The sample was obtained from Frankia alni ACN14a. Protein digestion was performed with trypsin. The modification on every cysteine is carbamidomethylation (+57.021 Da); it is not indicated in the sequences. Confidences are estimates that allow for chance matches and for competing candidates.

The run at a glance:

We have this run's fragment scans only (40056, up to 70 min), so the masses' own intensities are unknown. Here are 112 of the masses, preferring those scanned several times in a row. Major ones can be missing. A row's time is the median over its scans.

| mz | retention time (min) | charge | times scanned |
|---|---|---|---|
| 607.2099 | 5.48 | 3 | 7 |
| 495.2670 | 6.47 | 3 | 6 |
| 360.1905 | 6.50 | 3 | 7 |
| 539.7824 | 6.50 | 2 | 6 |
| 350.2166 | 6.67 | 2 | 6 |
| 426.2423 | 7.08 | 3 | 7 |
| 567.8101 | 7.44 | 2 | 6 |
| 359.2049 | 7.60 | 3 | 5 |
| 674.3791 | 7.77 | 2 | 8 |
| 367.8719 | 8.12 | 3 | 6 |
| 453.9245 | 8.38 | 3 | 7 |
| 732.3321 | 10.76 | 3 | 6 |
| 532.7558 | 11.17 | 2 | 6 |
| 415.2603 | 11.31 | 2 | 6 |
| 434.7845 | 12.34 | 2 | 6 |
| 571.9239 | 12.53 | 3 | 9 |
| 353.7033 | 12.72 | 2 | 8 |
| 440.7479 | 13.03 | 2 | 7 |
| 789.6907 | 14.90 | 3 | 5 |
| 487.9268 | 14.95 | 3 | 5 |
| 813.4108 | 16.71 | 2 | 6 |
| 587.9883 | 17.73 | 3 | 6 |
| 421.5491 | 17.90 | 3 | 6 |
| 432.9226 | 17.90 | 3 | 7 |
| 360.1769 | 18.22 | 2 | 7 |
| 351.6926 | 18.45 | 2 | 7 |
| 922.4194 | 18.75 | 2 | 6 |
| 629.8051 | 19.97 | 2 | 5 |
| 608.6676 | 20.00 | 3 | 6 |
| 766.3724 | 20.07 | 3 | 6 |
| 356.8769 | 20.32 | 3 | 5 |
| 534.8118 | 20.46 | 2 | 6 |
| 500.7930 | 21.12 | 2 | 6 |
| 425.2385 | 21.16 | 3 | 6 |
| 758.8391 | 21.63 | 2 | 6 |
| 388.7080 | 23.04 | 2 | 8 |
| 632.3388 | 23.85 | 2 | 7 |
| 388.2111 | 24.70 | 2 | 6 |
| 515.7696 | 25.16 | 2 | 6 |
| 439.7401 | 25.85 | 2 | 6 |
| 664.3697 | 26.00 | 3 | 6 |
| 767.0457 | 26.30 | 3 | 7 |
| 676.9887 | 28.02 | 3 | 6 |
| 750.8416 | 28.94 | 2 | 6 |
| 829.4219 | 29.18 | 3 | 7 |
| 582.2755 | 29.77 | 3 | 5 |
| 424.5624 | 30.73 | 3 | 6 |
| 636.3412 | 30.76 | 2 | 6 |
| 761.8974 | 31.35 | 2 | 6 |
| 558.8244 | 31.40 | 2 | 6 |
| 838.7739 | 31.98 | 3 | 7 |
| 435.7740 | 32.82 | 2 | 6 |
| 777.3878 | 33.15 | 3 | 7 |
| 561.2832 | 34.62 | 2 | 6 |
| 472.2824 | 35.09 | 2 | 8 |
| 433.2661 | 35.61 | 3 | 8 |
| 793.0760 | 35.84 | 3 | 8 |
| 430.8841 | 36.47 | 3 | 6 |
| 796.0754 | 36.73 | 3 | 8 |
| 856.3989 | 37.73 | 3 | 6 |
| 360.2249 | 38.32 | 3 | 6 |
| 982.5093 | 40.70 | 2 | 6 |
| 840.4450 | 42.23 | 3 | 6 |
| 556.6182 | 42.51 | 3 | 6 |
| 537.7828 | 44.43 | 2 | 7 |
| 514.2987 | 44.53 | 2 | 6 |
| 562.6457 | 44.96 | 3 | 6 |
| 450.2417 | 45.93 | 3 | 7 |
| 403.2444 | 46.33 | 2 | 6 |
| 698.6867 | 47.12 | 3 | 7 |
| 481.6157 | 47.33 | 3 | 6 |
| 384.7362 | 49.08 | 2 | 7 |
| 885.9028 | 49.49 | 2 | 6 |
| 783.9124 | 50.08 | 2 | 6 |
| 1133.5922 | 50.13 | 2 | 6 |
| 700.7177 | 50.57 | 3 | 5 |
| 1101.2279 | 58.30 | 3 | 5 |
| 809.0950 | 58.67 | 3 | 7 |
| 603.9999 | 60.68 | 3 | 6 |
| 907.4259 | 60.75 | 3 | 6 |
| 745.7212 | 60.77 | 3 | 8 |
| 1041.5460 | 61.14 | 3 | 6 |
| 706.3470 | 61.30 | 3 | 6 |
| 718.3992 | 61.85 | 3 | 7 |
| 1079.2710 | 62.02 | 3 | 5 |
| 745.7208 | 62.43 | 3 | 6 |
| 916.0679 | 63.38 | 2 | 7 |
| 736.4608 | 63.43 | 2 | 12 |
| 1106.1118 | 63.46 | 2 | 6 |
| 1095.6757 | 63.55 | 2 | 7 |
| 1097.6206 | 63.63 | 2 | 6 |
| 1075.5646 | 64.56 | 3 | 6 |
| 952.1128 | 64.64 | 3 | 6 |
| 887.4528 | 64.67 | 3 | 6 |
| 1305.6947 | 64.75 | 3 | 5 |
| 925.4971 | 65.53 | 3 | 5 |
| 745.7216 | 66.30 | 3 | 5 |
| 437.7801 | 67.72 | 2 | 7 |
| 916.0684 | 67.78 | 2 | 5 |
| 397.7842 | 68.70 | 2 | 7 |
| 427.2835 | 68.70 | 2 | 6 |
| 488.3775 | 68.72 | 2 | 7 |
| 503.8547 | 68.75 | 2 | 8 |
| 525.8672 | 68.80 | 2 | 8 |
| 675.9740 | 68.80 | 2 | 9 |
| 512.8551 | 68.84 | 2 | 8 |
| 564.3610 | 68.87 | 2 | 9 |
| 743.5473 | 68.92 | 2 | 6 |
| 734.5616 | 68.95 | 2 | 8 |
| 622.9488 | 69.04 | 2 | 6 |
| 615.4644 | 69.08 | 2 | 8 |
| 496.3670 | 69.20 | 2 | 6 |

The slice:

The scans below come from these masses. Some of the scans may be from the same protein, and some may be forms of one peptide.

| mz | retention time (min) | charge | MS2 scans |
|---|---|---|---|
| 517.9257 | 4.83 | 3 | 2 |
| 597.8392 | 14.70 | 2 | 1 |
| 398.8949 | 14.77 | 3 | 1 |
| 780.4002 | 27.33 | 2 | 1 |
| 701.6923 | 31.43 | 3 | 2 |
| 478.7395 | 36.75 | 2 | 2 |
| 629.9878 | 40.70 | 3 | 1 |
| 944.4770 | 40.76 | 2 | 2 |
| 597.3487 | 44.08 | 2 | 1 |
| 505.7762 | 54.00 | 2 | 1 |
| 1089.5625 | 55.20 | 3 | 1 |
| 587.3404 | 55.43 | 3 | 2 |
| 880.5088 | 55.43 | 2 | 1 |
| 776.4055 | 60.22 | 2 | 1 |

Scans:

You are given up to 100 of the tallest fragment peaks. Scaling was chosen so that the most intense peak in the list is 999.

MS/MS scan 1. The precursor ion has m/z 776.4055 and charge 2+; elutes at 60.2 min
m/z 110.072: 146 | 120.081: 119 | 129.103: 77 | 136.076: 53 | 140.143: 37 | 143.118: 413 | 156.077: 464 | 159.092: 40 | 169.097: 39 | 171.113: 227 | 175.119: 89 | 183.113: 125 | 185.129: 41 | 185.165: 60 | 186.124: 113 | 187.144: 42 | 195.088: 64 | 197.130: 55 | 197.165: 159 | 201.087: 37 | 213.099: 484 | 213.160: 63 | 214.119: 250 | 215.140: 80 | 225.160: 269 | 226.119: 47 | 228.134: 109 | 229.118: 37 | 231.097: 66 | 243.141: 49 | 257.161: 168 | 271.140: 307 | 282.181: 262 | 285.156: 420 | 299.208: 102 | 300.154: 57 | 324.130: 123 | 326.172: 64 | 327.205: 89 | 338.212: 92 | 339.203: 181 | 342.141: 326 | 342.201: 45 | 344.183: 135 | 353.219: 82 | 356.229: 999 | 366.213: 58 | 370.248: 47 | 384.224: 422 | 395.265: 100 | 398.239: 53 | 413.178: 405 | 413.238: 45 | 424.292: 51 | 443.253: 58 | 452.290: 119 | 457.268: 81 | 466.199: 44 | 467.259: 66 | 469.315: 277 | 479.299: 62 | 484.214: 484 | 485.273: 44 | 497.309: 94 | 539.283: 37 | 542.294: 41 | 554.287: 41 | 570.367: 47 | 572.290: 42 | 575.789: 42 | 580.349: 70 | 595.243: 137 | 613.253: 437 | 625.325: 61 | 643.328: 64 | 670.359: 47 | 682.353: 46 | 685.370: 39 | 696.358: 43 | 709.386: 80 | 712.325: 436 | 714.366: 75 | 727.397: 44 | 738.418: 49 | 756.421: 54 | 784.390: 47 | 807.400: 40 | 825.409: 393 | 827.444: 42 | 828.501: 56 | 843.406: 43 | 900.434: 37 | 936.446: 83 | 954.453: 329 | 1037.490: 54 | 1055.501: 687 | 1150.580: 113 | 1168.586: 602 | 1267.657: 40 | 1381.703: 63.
Matched peaks:
110.072 → imm. H
143.118 → a_2
156.077 → y_1
171.113 → b_2
185.165 → int(VL-CO)
187.144 → int(LT-CO)
195.088 → y_2-H2O
197.130 → int(LT-H2O)
201.087 → int(EA)
213.099 → y_2
213.160 → int(VL)
214.119 → int(GGV)
215.140 → int(LT)
228.134 → b_3
229.118 → int(VE)
231.097 → int(TE)
257.161 → a_4
285.156 → b_4
300.154 → int(VEA)
324.130 → y_3-H2O
326.172 → int(LTE-H2O)
327.205 → int(LGGV)
342.141 → y_3
342.201 → int(ELV)
344.183 → int(LTE)
356.229 → a_5
366.213 → b_5-H2O
384.224 → b_5
413.178 → y_4
413.238 → int(LVEA)
443.253 → int(VLTE)
457.268 → int(LTEL)
469.315 → a_6
479.299 → b_6-H2O
484.214 → y_5
497.309 → b_6
575.789 → y_11-H2O^2
580.349 → b_7-H2O
595.243 → y_6-H2O
613.253 → y_6
625.325 → y_12-H2O^2
682.353 → y_14-H2O^2
709.386 → b_8-H2O
712.325 → y_7
727.397 → b_8
807.400 → y_8-H2O
825.409 → y_8
936.446 → y_9-H2O
954.453 → y_9
1037.490 → y_10-H2O
1055.501 → y_10
1150.580 → y_11-H2O
1168.586 → y_11
1267.657 → y_12
1381.703 → y_14
Possible peptides:
1. GLGGVLTELVEAAEGH | near certain, 99%

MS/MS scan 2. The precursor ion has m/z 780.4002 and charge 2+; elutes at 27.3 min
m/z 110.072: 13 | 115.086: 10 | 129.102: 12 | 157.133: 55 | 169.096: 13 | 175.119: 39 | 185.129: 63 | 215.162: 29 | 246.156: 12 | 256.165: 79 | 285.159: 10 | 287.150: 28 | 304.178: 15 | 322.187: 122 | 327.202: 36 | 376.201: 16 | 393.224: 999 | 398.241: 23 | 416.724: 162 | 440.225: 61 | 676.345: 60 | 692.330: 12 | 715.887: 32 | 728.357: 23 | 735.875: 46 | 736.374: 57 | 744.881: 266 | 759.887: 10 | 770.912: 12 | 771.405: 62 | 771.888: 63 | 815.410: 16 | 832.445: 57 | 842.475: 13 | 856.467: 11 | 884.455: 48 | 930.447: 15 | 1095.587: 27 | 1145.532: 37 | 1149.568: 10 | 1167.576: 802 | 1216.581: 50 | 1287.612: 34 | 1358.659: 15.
Matched peaks:
157.133 → a_2
169.096 → int(PA)
185.129 → b_2
246.156 → y_2
256.165 → b_3
304.178 → int(FR)
327.202 → b_4
376.201 → y_3-NH3
393.224 → y_3
398.241 → b_5
416.724 → y_7^2
440.225 → int(DRPA)
676.345 → y_6
728.357 → b_8
735.875 → b_14^2
736.374 → y_14-NH3^2
744.881 → y_14^2
771.888 → prec-NH3^2
815.410 → y_7-NH3
832.445 → y_7
856.467 → a_9
884.455 → b_9
930.447 → y_8-NH3
1145.532 → y_10-NH3
1149.568 → b_12-H2O
1167.576 → b_12
1216.581 → y_11-NH3
1287.612 → y_12-NH3
Possible peptides:
1. ALAAASQDRPADFRA | near certain, 99%

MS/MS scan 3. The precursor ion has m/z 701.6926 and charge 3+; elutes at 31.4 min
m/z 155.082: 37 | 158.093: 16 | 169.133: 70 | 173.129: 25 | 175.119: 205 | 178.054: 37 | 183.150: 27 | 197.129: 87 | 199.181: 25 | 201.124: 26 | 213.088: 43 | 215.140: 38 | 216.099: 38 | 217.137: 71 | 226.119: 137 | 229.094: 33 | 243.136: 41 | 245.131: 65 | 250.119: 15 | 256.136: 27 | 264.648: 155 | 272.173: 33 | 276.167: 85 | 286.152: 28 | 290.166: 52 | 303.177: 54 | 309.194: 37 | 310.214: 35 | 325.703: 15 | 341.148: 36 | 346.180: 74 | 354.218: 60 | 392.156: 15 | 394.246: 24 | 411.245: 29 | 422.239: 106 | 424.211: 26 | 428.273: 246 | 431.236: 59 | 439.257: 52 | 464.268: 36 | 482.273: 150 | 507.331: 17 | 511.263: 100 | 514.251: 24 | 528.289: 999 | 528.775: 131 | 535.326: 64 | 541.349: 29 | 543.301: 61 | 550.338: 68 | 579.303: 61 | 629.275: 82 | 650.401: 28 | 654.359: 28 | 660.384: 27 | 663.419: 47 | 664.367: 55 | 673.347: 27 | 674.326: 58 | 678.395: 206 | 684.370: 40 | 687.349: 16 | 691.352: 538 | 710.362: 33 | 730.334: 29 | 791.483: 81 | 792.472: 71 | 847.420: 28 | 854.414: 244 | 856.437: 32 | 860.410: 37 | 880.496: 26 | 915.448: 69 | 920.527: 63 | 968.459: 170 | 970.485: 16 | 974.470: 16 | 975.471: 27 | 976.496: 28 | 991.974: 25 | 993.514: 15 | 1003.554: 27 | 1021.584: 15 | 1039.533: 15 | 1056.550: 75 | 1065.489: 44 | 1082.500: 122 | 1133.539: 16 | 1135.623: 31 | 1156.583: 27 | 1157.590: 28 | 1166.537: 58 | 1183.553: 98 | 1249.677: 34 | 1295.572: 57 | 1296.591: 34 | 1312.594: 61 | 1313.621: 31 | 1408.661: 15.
Matched peaks:
155.082 → int(PG)
158.093 → y_1-NH3
169.133 → int(PV-CO)
175.119 → y_1
197.129 → int(PV)
215.140 → int(IE-CO)
216.099 → int(TN)
226.119 → int(PQ)
229.094 → int(NN)
243.136 → int(IE)
256.136 → y_4-NH3^2
264.648 → y_4^2
286.152 → y_2-NH3
290.166 → b_7^2
303.177 → y_2
310.214 → int(PVI)
346.180 → y_5^2
354.218 → b_4
392.156 → int(NNY)
422.239 → int(PGAPV)
431.236 → y_3
439.257 → int(PVIE)
482.273 → b_6
511.263 → y_4-NH3
528.289 → y_4
535.326 → int(PGAPVI)
650.401 → a_8
660.384 → b_8-H2O
674.326 → y_5-NH3
678.395 → b_8
691.352 → y_5
791.483 → b_9
854.414 → y_6
915.448 → y_16-NH3^2
920.527 → b_10
968.459 → y_7
1003.554 → b_11-H2O
1082.500 → y_8
1135.623 → b_12
1183.553 → y_9
1295.572 → y_10-NH3
1312.594 → y_10
1408.661 → y_11-NH3
Possible peptides:
1. GAKPGAPVIETNNYYPQQR | near certain, 99%

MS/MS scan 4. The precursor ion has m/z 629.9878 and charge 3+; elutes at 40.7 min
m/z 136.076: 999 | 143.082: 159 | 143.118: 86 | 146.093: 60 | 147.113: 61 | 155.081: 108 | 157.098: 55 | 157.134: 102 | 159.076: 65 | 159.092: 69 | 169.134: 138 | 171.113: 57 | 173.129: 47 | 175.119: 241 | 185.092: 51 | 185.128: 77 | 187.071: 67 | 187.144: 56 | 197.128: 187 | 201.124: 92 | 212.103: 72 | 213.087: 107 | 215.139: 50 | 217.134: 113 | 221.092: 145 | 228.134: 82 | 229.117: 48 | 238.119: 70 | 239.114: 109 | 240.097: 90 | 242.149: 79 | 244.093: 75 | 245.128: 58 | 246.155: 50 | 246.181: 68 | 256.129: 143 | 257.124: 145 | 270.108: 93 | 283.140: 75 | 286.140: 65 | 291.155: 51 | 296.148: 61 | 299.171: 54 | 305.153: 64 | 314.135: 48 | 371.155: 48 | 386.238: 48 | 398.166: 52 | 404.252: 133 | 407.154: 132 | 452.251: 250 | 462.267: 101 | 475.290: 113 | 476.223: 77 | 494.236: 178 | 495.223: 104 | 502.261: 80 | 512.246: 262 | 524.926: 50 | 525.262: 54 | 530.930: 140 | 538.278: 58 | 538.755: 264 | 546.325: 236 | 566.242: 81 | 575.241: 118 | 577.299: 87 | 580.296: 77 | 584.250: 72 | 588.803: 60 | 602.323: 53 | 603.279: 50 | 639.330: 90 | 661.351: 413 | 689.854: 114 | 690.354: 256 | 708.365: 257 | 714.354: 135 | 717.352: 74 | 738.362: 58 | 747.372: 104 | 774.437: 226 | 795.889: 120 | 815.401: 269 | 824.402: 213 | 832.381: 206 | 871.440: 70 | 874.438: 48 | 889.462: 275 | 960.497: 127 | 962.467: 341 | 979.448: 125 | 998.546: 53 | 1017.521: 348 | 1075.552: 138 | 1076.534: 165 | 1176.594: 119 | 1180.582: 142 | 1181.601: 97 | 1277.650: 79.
Matched peaks:
136.076 → imm. Y
147.113 → y_1
238.119 → int(PGT-H2O)
239.114 → b_2-H2O
240.097 → b_2-NH3
244.093 → int(GAD)
246.181 → y_2
256.129 → int(PGT)
257.124 → b_2
283.140 → int(QPG)
386.238 → y_4-H2O
404.252 → y_4
407.154 → int(YGAD)
452.251 → int(PGTPV)
475.290 → y_5
494.236 → b_5-H2O
495.223 → b_5-NH3
512.246 → b_5
546.325 → y_6
603.279 → int(PVYGAD)
661.351 → y_7
690.354 → b_7-H2O
708.365 → b_7
774.437 → y_8
889.462 → y_9
960.497 → y_10
1017.521 → y_11
1180.582 → y_12
Possible peptides:
1. QQPGTPVYGADLDAAGTVK | near certain, 99%

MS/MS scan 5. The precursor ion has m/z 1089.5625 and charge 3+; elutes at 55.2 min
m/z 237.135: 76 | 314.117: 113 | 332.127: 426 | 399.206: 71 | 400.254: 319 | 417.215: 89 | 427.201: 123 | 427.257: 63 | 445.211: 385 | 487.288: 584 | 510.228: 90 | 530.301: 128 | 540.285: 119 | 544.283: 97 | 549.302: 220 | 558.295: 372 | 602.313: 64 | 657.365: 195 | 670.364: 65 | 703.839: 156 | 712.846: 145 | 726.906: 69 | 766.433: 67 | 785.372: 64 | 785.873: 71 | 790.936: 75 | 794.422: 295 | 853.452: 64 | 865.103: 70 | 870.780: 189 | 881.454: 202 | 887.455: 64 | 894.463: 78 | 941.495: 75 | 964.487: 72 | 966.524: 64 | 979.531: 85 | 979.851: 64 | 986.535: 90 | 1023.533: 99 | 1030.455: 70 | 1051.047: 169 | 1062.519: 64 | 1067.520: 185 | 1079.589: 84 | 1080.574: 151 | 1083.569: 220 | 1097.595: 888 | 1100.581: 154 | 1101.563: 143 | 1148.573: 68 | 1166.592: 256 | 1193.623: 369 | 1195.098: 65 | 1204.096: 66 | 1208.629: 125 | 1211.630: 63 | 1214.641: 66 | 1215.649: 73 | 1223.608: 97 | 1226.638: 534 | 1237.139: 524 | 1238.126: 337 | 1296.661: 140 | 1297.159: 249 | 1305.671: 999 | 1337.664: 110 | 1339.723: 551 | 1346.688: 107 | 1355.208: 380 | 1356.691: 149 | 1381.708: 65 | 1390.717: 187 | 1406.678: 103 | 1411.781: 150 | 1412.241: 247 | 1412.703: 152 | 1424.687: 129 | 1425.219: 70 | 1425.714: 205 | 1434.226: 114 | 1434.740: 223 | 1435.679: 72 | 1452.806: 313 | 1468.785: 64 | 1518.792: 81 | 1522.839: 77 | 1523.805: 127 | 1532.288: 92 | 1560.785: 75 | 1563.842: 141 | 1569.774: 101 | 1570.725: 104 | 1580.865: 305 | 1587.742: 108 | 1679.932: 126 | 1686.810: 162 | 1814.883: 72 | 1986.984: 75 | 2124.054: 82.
Matched peaks:
237.135 → int(VH)
314.117 → b_3-H2O
332.127 → b_3
400.254 → y_4
417.215 → a_4
427.201 → b_4-H2O
445.211 → b_4
487.288 → y_5
530.301 → a_5
540.285 → b_5-H2O
549.302 → y_10^2
558.295 → b_5
602.313 → y_6
657.365 → b_6
670.364 → y_12^2
703.839 → b_14-H2O^2
712.846 → b_14^2
726.906 → y_13^2
766.433 → a_7
785.372 → b_15-H2O^2
785.873 → b_15-NH3^2
790.936 → y_14^2
794.422 → b_7
881.454 → b_8
887.455 → y_8
964.487 → b_18^2
1051.047 → y_19^2
1067.520 → b_10
1079.589 → y_10-H2O
1080.574 → y_10-NH3
1083.569 → prec-H2O^3
1097.595 → y_10
1100.581 → y_20^2
1148.573 → b_11-H2O
1166.592 → b_11
1193.623 → y_22^2
1208.629 → y_11-H2O
1223.608 → b_12
1226.638 → y_11
1237.139 → y_23^2
1296.661 → y_24-H2O^2
1297.159 → y_24-NH3^2
1305.671 → y_24^2
1337.664 → b_13
1339.723 → y_12
1346.688 → y_25-NH3^2
1355.208 → y_25^2
1381.708 → b_25-H2O^2
1406.678 → b_14-H2O
1424.687 → b_14
1425.219 → b_26-H2O^2
1425.714 → b_26-NH3^2
1434.226 → b_26^2
1434.740 → b_26^2 M+1
1452.806 → y_13
1532.288 → b_28^2
1560.785 → b_29^2
1563.842 → y_14-NH3
1570.725 → b_15-NH3
1580.865 → y_14
1587.742 → b_15
1679.932 → y_15
1686.810 → b_16
1814.883 → b_17
Possible peptides:
1. EAMLLVHSGEVGNSYVQLLEPLREDSPVGK | near certain, 99%

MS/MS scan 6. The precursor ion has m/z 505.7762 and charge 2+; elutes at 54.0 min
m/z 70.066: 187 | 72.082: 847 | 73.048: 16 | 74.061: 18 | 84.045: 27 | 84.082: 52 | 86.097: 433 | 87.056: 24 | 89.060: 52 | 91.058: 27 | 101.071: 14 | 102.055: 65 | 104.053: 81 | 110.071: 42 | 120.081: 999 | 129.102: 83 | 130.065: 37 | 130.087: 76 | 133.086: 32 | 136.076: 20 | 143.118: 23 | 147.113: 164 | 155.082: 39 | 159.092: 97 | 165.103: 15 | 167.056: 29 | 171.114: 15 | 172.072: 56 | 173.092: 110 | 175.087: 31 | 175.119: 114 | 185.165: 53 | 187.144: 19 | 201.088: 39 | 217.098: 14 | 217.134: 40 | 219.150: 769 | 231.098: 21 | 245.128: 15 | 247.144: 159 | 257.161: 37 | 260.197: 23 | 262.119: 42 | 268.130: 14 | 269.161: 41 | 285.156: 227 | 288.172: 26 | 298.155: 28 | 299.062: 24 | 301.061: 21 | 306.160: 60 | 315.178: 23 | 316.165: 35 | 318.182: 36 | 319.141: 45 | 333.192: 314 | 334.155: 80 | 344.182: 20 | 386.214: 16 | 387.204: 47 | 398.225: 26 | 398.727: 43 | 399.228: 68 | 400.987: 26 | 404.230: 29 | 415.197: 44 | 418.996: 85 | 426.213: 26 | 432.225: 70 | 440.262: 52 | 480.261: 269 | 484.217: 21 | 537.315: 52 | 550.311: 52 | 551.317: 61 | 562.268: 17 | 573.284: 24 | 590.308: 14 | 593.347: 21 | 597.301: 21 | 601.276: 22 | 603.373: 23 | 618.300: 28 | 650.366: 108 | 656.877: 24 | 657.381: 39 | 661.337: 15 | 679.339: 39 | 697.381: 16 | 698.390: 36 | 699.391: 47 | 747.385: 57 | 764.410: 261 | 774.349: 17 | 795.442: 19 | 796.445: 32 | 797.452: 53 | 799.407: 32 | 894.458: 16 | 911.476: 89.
Matched peaks:
72.082 → imm. V
84.082 → imm. K-NH3
86.097 → imm. L/I
87.056 → imm. N
120.081 → imm. F
129.102 → y_1-H2O
130.087 → y_1-NH3
143.118 → int(GI-CO)
147.113 → y_1
159.092 → imm. W
171.114 → int(GI)
172.072 → int(NG)
219.150 → a_2
247.144 → b_2
262.119 → int(FN)
285.156 → int(NGI)
306.160 → int(FW-CO)
316.165 → y_2-NH3
318.182 → int(GIF)
319.141 → int(FNG)
333.192 → y_2
334.155 → int(FW)
432.225 → int(FNGI)
480.261 → y_3
593.347 → y_4
650.366 → y_5
661.337 → b_6-NH3
747.385 → y_6-NH3
764.410 → y_6
894.458 → y_7-NH3
911.476 → y_7
Possible peptides:
1. VFNGIFWK | near certain, 99%

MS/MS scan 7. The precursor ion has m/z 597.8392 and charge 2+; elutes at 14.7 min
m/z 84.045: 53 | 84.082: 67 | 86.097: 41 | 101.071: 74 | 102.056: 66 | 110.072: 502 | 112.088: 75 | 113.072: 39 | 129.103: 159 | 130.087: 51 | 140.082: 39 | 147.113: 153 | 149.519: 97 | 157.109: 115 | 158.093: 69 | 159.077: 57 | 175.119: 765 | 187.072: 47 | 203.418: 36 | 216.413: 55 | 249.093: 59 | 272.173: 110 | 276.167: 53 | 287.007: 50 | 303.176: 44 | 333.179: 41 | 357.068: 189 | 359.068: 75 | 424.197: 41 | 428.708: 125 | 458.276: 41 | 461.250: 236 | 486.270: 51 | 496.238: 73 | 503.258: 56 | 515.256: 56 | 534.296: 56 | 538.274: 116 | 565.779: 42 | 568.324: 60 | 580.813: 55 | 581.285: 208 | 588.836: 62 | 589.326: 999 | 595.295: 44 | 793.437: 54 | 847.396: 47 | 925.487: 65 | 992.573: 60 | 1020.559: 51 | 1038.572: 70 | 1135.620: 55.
Matched peaks:
84.045 → imm. E-H2O
86.097 → imm. L/I
101.071 → imm. Q
102.056 → imm. E
110.072 → imm. H
112.088 → imm. R-NH3
157.109 → y_1-H2O
158.093 → y_1-NH3
175.119 → y_1
458.276 → a_4
461.250 → b_8^2
486.270 → b_4
588.836 → prec-H2O^2
589.326 → prec-NH3^2
793.437 → b_7
925.487 → y_8
1020.559 → b_9
1038.572 → y_9
Possible peptides:
1. RLSELGHQVR | near certain, 99%

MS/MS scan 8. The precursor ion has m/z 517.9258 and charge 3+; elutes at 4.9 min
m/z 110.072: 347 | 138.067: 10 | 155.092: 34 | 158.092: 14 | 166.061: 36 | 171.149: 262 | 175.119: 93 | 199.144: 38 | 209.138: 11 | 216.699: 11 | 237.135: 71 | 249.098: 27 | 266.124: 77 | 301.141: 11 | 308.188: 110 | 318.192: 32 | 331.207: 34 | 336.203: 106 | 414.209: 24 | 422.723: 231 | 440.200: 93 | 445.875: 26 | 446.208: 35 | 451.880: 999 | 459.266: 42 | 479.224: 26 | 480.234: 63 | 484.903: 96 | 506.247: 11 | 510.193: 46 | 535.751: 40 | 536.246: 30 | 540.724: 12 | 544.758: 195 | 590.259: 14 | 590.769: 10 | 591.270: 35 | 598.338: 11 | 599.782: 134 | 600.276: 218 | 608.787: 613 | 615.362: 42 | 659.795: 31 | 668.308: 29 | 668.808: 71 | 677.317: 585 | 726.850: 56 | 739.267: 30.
Matched peaks:
110.072 → imm. H
158.092 → y_1-NH3
171.149 → a_2
175.119 → y_1
199.144 → b_2
209.138 → int(VH-CO)
237.135 → int(VH)
266.124 → int(HQ)
308.188 → y_5^2
318.192 → b_3-H2O
331.207 → y_3
336.203 → b_3
414.209 → y_7-NH3^2
422.723 → y_7^2
451.880 → y_11^3
459.266 → y_4
480.234 → y_8^2
484.903 → y_12^3
510.193 → int(HQED)
535.751 → y_9-H2O^2
536.246 → y_9-NH3^2
544.758 → y_9^2
598.338 → y_5-NH3
599.782 → y_10-H2O^2
600.276 → y_10-NH3^2
608.787 → y_10^2
615.362 → y_5
668.308 → y_11-H2O^2
668.808 → y_11-NH3^2
677.317 → y_11^2
726.850 → y_12^2
Possible peptides:
1. VVHQEDNDRQGVR | near certain, 99%

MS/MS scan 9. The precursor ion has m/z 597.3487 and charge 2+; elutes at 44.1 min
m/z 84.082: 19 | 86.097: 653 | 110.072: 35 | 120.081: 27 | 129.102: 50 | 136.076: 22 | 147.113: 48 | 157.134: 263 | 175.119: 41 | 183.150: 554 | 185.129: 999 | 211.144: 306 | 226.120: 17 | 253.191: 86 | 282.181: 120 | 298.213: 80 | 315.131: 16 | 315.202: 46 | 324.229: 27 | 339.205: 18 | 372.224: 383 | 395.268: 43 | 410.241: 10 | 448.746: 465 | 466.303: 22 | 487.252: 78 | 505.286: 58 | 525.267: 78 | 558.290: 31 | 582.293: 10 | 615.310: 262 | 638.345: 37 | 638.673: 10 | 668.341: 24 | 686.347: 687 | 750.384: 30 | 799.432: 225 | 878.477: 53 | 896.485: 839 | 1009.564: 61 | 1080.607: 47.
Matched peaks:
84.082 → imm. K-NH3
86.097 → imm. L/I
129.102 → y_1-H2O
147.113 → y_1
157.134 → a_2
183.150 → int(LP-CO)
185.129 → b_2
211.144 → int(LP)
226.120 → int(GPA)
282.181 → int(ALP)
298.213 → b_3
315.131 → int(AGAD)
315.202 → y_3
324.229 → int(LPI)
339.205 → int(PIAG)
372.224 → y_4
395.268 → b_4
410.241 → int(PIAGA)
448.746 → y_10^2
487.252 → y_5
505.286 → y_11^2
525.267 → int(PIAGAD)
558.290 → y_6
615.310 → y_7
668.341 → y_8-H2O
686.347 → y_8
799.432 → y_9
878.477 → y_10-H2O
896.485 → y_10
1009.564 → y_11
1080.607 → y_12
Possible peptides:
1. IALPIAGADGPAK | near certain, 99%

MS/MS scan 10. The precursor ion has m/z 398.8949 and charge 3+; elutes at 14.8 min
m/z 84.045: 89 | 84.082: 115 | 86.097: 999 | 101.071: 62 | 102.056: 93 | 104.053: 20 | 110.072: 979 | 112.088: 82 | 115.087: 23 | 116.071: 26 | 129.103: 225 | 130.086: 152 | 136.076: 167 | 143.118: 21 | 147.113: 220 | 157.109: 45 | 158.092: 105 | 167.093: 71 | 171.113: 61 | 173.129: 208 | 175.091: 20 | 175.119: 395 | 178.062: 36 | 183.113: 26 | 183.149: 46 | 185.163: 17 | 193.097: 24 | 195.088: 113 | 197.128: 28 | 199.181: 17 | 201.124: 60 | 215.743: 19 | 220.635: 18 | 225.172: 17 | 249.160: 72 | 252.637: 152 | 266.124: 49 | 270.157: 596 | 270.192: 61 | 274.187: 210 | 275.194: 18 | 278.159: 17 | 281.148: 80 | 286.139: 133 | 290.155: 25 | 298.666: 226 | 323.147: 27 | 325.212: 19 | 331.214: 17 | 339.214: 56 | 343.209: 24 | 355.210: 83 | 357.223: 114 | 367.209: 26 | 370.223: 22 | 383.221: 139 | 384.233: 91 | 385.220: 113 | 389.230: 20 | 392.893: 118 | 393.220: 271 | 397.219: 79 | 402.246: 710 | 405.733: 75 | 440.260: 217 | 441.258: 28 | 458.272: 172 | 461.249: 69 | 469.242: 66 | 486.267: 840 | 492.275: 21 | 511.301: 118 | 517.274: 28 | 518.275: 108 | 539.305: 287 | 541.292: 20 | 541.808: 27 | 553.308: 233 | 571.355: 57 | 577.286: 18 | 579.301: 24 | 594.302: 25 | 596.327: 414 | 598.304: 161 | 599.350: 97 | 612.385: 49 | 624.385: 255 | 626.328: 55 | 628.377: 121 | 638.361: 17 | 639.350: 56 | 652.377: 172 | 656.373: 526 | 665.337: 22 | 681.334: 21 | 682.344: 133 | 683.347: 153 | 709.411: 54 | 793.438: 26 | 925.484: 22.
The same neutral mass as scan 7, in a different charge state and at about the same time. Shared peaks include scan 7's b_4, b_7, b_8^2, y_1 and y_8.
Matched peaks:
84.045 → imm. E-H2O
86.097 → imm. L/I
101.071 → imm. Q
102.056 → imm. E
110.072 → imm. H
112.088 → imm. R-NH3
143.118 → int(LG-CO)
157.109 → y_1-H2O
158.092 → y_1-NH3
167.093 → int(GH-CO)
171.113 → int(LG)
173.129 → int(LS-CO)
175.119 → y_1
183.113 → int(LS-H2O)
195.088 → int(GH)
201.124 → int(LS)
266.124 → int(HQ)
270.157 → y_4^2
270.192 → b_2
274.187 → y_2
290.155 → y_5-NH3^2
298.666 → y_5^2
323.147 → int(GHQ)
339.214 → b_3-H2O
355.210 → y_6^2
357.223 → b_3
384.233 → y_3-H2O
385.220 → y_3-NH3
392.893 → prec-H2O^3
393.220 → prec-NH3^3
397.219 → b_7^2
402.246 → y_3
458.272 → a_4
461.249 → b_8^2
469.242 → b_4-NH3
486.267 → b_4
539.305 → y_4
571.355 → a_5
579.301 → y_5-NH3
596.327 → y_5
599.350 → b_5
628.377 → a_6
638.361 → b_6-H2O
639.350 → b_6-NH3
656.373 → b_6
709.411 → y_6
793.438 → b_7
925.484 → y_8
Possible peptides:
1. RLSELGHQVR | near certain, 99%

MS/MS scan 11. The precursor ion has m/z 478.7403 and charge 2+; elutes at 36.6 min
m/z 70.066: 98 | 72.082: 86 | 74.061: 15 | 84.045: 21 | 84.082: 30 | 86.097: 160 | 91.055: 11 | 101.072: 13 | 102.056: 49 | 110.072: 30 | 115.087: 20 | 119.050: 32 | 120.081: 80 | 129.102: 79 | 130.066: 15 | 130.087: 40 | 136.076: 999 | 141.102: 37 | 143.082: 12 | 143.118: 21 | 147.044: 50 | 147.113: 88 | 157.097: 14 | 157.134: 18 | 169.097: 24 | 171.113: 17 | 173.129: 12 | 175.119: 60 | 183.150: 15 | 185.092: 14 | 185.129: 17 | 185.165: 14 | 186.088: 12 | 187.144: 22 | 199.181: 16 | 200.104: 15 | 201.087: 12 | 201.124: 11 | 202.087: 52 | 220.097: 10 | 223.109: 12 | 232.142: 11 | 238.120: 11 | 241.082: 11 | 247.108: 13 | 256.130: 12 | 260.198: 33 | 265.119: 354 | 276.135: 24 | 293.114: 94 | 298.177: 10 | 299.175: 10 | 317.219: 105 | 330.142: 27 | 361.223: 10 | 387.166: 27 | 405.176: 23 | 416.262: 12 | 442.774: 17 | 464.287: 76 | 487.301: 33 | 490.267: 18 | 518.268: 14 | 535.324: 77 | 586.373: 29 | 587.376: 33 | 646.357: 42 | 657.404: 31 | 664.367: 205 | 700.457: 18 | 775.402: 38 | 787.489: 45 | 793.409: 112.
Matched peaks:
84.045 → imm. E-H2O
84.082 → imm. K-NH3
86.097 → imm. L/I
102.056 → imm. E
120.081 → imm. F
129.102 → y_1-H2O
130.087 → y_1-NH3
136.076 → imm. Y
143.118 → int(GL-CO)
147.113 → y_1
171.113 → int(GL)
201.087 → int(EA)
260.198 → y_2
265.119 → a_2
276.135 → int(AFG)
293.114 → b_2
317.219 → y_3
405.176 → int(EAFG)
464.287 → y_4
535.324 → y_5
646.357 → y_6-H2O
664.367 → y_6
775.402 → y_7-H2O
793.409 → y_7
Possible peptides:
1. YEEAFGLK | near certain, 99%

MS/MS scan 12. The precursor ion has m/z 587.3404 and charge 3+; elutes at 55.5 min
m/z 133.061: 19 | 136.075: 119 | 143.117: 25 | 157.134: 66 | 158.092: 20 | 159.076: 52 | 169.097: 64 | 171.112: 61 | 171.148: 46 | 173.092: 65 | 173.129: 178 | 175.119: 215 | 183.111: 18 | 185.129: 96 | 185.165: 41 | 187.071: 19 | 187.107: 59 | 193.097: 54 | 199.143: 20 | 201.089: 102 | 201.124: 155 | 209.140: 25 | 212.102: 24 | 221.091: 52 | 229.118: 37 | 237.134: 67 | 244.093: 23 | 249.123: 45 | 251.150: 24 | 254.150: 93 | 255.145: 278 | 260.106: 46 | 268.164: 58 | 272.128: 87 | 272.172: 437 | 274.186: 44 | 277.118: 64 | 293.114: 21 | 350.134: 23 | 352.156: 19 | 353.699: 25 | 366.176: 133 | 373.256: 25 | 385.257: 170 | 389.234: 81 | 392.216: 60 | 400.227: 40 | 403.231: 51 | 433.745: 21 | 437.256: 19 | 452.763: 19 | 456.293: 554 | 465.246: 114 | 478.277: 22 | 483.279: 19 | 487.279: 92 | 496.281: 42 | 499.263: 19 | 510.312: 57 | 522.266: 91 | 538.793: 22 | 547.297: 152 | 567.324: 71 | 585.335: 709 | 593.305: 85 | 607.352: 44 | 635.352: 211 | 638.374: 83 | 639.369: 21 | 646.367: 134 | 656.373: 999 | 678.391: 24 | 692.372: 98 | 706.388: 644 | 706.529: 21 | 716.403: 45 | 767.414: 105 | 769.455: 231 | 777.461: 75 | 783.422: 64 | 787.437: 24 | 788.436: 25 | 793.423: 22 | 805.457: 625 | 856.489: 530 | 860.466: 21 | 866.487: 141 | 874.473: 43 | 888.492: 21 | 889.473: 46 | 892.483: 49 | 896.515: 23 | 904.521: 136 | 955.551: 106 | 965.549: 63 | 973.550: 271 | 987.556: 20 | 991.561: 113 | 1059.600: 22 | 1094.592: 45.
Matched peaks:
143.117 → int(GI-CO)
157.134 → int(IA-CO)
158.092 → y_1-NH3
169.097 → int(VS-H2O)
171.112 → int(GI)
171.148 → int(VV-CO)
173.092 → int(AE-CO)
175.119 → y_1
185.129 → int(IA)
187.107 → int(VS)
199.143 → int(VV)
201.089 → int(AE)
201.124 → a_2
209.140 → int(HV-CO)
229.118 → b_2
237.134 → int(HV)
255.145 → y_2-NH3
272.172 → y_2
353.699 → b_7^2
366.176 → b_3
385.257 → y_3
403.231 → b_8^2
452.763 → b_9^2
456.293 → y_4
465.246 → b_4
478.277 → y_9^2
487.279 → b_10-H2O^2
496.281 → b_10^2
522.266 → b_5
567.324 → y_5-H2O
585.335 → y_5
607.352 → a_6
635.352 → b_6
656.373 → y_6
678.391 → a_7
706.388 → b_7
769.455 → y_7
777.461 → a_8
787.437 → b_8-H2O
805.457 → b_8
856.489 → y_8
904.521 → b_9
955.551 → y_9
973.550 → b_10-H2O
991.561 → b_10
Possible peptides:
1. IDHVGIAVVSLAEAIPR | near certain, 99%

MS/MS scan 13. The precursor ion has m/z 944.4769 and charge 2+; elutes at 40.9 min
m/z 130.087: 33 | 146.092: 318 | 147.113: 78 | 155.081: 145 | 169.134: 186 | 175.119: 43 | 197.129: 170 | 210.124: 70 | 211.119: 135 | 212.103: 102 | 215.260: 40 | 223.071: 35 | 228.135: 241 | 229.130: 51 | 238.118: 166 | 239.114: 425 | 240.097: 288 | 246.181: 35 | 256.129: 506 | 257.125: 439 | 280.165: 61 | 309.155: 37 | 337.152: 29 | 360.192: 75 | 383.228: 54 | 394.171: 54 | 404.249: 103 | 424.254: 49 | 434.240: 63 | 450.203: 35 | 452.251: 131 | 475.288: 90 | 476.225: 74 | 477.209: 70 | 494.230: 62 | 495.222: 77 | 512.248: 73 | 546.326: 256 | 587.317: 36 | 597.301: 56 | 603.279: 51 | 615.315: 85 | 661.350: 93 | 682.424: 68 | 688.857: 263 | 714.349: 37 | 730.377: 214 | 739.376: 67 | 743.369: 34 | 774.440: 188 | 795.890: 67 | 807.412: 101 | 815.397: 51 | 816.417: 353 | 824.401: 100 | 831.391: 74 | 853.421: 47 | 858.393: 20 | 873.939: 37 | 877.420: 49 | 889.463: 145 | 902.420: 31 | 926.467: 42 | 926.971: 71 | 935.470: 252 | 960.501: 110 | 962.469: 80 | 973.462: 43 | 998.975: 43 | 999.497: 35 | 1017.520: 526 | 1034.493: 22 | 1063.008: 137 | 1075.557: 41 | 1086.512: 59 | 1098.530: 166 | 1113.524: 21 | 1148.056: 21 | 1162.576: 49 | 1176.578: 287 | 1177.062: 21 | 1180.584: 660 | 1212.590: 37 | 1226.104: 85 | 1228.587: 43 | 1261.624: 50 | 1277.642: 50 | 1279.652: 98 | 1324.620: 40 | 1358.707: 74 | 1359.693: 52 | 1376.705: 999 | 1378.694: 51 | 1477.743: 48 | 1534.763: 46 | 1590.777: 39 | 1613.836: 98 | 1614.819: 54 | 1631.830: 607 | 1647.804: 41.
Same neutral mass as scan 4, at another charge and at about the same time. Shared peaks include scan 4's y_5, y_6, y_7, y_8, y_9, y_10, y_11 and y_12.
Matched peaks:
130.087 → y_1-NH3
147.113 → y_1
155.081 → int(PG)
169.134 → int(PV-CO)
197.129 → int(PV)
229.130 → a_2
238.118 → int(PGT-H2O)
239.114 → b_2-H2O
240.097 → b_2-NH3
246.181 → y_2
256.129 → int(PGT)
257.125 → b_2
337.152 → b_3-NH3
360.192 → int(PVY)
394.171 → b_4-NH3
404.249 → y_4
452.251 → int(PGTPV)
475.288 → y_5
495.222 → b_5-NH3
512.248 → b_5
546.326 → y_6
603.279 → int(PVYGAD)
615.315 → int(PGTPVY)
661.350 → y_7
688.857 → y_14^2
730.377 → y_15-H2O^2
739.376 → y_15^2
774.440 → y_8
807.412 → y_17-H2O^2
816.417 → y_17^2
853.421 → b_8-H2O
889.463 → y_9
935.470 → prec-H2O^2
960.501 → y_10
999.497 → b_10
1017.520 → y_11
1162.576 → y_12-H2O
1180.584 → y_12
1279.652 → y_13
1324.620 → b_13-H2O
1358.707 → y_14-H2O
1376.705 → y_14
1477.743 → y_15
1534.763 → y_16
1631.830 → y_17
Possible peptides:
1. QQPGTPVYGADLDAAGTVK | near certain, 99%

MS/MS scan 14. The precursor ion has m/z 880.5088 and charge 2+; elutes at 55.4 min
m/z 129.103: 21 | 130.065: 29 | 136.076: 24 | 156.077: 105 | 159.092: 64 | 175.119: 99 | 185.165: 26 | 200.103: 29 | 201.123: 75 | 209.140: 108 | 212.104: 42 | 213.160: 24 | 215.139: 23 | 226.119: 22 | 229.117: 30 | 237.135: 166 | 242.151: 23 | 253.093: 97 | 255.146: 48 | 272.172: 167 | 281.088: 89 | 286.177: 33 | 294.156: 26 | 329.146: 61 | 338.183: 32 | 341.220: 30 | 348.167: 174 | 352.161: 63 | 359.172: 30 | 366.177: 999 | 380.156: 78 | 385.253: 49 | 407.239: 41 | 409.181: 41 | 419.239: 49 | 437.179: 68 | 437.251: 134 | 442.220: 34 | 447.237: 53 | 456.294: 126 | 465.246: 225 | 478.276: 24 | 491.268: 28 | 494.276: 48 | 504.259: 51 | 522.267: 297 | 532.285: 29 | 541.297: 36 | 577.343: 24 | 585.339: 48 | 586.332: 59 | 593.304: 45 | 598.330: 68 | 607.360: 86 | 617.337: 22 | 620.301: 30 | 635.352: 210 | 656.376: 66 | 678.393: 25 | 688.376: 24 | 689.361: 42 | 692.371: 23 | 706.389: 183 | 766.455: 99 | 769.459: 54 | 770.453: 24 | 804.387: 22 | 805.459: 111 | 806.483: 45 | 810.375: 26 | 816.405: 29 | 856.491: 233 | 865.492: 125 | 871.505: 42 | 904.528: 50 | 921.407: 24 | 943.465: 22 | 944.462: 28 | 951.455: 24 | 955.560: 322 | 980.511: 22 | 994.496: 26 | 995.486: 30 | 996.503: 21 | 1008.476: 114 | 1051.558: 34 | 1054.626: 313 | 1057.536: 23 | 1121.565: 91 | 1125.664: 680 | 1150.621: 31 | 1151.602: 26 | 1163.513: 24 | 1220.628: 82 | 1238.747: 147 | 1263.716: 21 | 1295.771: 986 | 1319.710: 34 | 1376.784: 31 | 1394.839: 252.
The same neutral mass as scan 12, at another charge and at about the same time. Recurring here: scan 12's y_2, y_3, y_4, y_5, y_6, y_7, y_8 and y_9.
Matched peaks:
175.119 → y_1
201.123 → a_2
209.140 → int(HV-CO)
229.117 → b_2
237.135 → int(HV)
242.151 → int(GIA)
253.093 → int(DH)
255.146 → y_2-NH3
272.172 → y_2
286.177 → int(VVS)
294.156 → int(HVG)
338.183 → a_3
341.220 → int(VGIA)
348.167 → b_3-H2O
352.161 → int(DHV)
366.177 → b_3
385.253 → y_3
407.239 → int(HVGI)
409.181 → int(DHVG)
437.251 → a_4
447.237 → b_4-H2O
456.294 → y_4
465.246 → b_4
494.276 → a_5
504.259 → b_5-H2O
522.267 → b_5
585.339 → y_5
607.360 → a_6
617.337 → b_6-H2O
635.352 → b_6
656.376 → y_6
678.393 → a_7
706.389 → b_7
766.455 → y_15^2
769.459 → y_7
805.459 → b_8
856.491 → y_8
871.505 → prec-H2O^2
904.528 → b_9
955.560 → y_9
1054.626 → y_10
1125.664 → y_11
1238.747 → y_12
1295.771 → y_13
1394.839 → y_14
Possible peptides:
1. IDHVGIAVVSLAEAIPR | near certain, 99%

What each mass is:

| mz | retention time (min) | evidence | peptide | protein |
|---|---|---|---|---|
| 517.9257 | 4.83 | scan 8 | VVHQEDNDRQGVR | VOC domain-containing protein (Q0RHV6) |
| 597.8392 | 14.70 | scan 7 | RLSELGHQVR | Pyrroline-5-carboxylate reductase catalytic N-terminal domain-containing protein (Q0RLE2) |
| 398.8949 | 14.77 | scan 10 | RLSELGHQVR | Pyrroline-5-carboxylate reductase catalytic N-terminal domain-containing protein (Q0RLE2) |
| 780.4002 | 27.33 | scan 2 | ALAAASQDRPADFRA | Pyrroline-5-carboxylate reductase catalytic N-terminal domain-containing protein (Q0RLE2) |
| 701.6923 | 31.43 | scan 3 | GAKPGAPVIETNNYYPQQR | Pyrroline-5-carboxylate reductase catalytic N-terminal domain-containing protein (Q0RLE2) |
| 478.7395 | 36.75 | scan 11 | YEEAFGLK | VOC domain-containing protein (Q0RHV6) |
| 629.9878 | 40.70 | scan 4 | QQPGTPVYGADLDAAGTVK | Pyrroline-5-carboxylate reductase catalytic N-terminal domain-containing protein (Q0RLE2) |
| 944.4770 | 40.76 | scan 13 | QQPGTPVYGADLDAAGTVK | Pyrroline-5-carboxylate reductase catalytic N-terminal domain-containing protein (Q0RLE2) |
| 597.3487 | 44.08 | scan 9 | IALPIAGADGPAK | Pyrroline-5-carboxylate reductase catalytic N-terminal domain-containing protein (Q0RLE2) |
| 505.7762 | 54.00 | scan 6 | VFNGIFWK | Pyrroline-5-carboxylate reductase catalytic N-terminal domain-containing protein (Q0RLE2) |
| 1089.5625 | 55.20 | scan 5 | EAMLLVHSGEVGNSYVQLLEPLREDSPVGK | VOC domain-containing protein (Q0RHV6) |
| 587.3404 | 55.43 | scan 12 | IDHVGIAVVSLAEAIPR | VOC domain-containing protein (Q0RHV6) |
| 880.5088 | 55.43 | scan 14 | IDHVGIAVVSLAEAIPR | VOC domain-containing protein (Q0RHV6) |
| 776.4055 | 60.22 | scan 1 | GLGGVLTELVEAAEGH | VOC domain-containing protein (Q0RHV6) |

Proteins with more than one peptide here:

- Scans 1, 5, 8, 11, 12 and 14: 5 peptides of VOC domain-containing protein (FRAAL4275, Q0RHV6). These scans cover residues 5-72 and 126-141 of its 141 residues.
- Scans 2, 3, 4, 6, 7, 9, 10 and 13: 6 peptides of Pyrroline-5-carboxylate reductase catalytic N-terminal domain-containing protein (FRAAL3018, Q0RLE2). These scans cover residues 29-38, 91-109, 137-144, 159-171 and 197-230 of its 230 residues.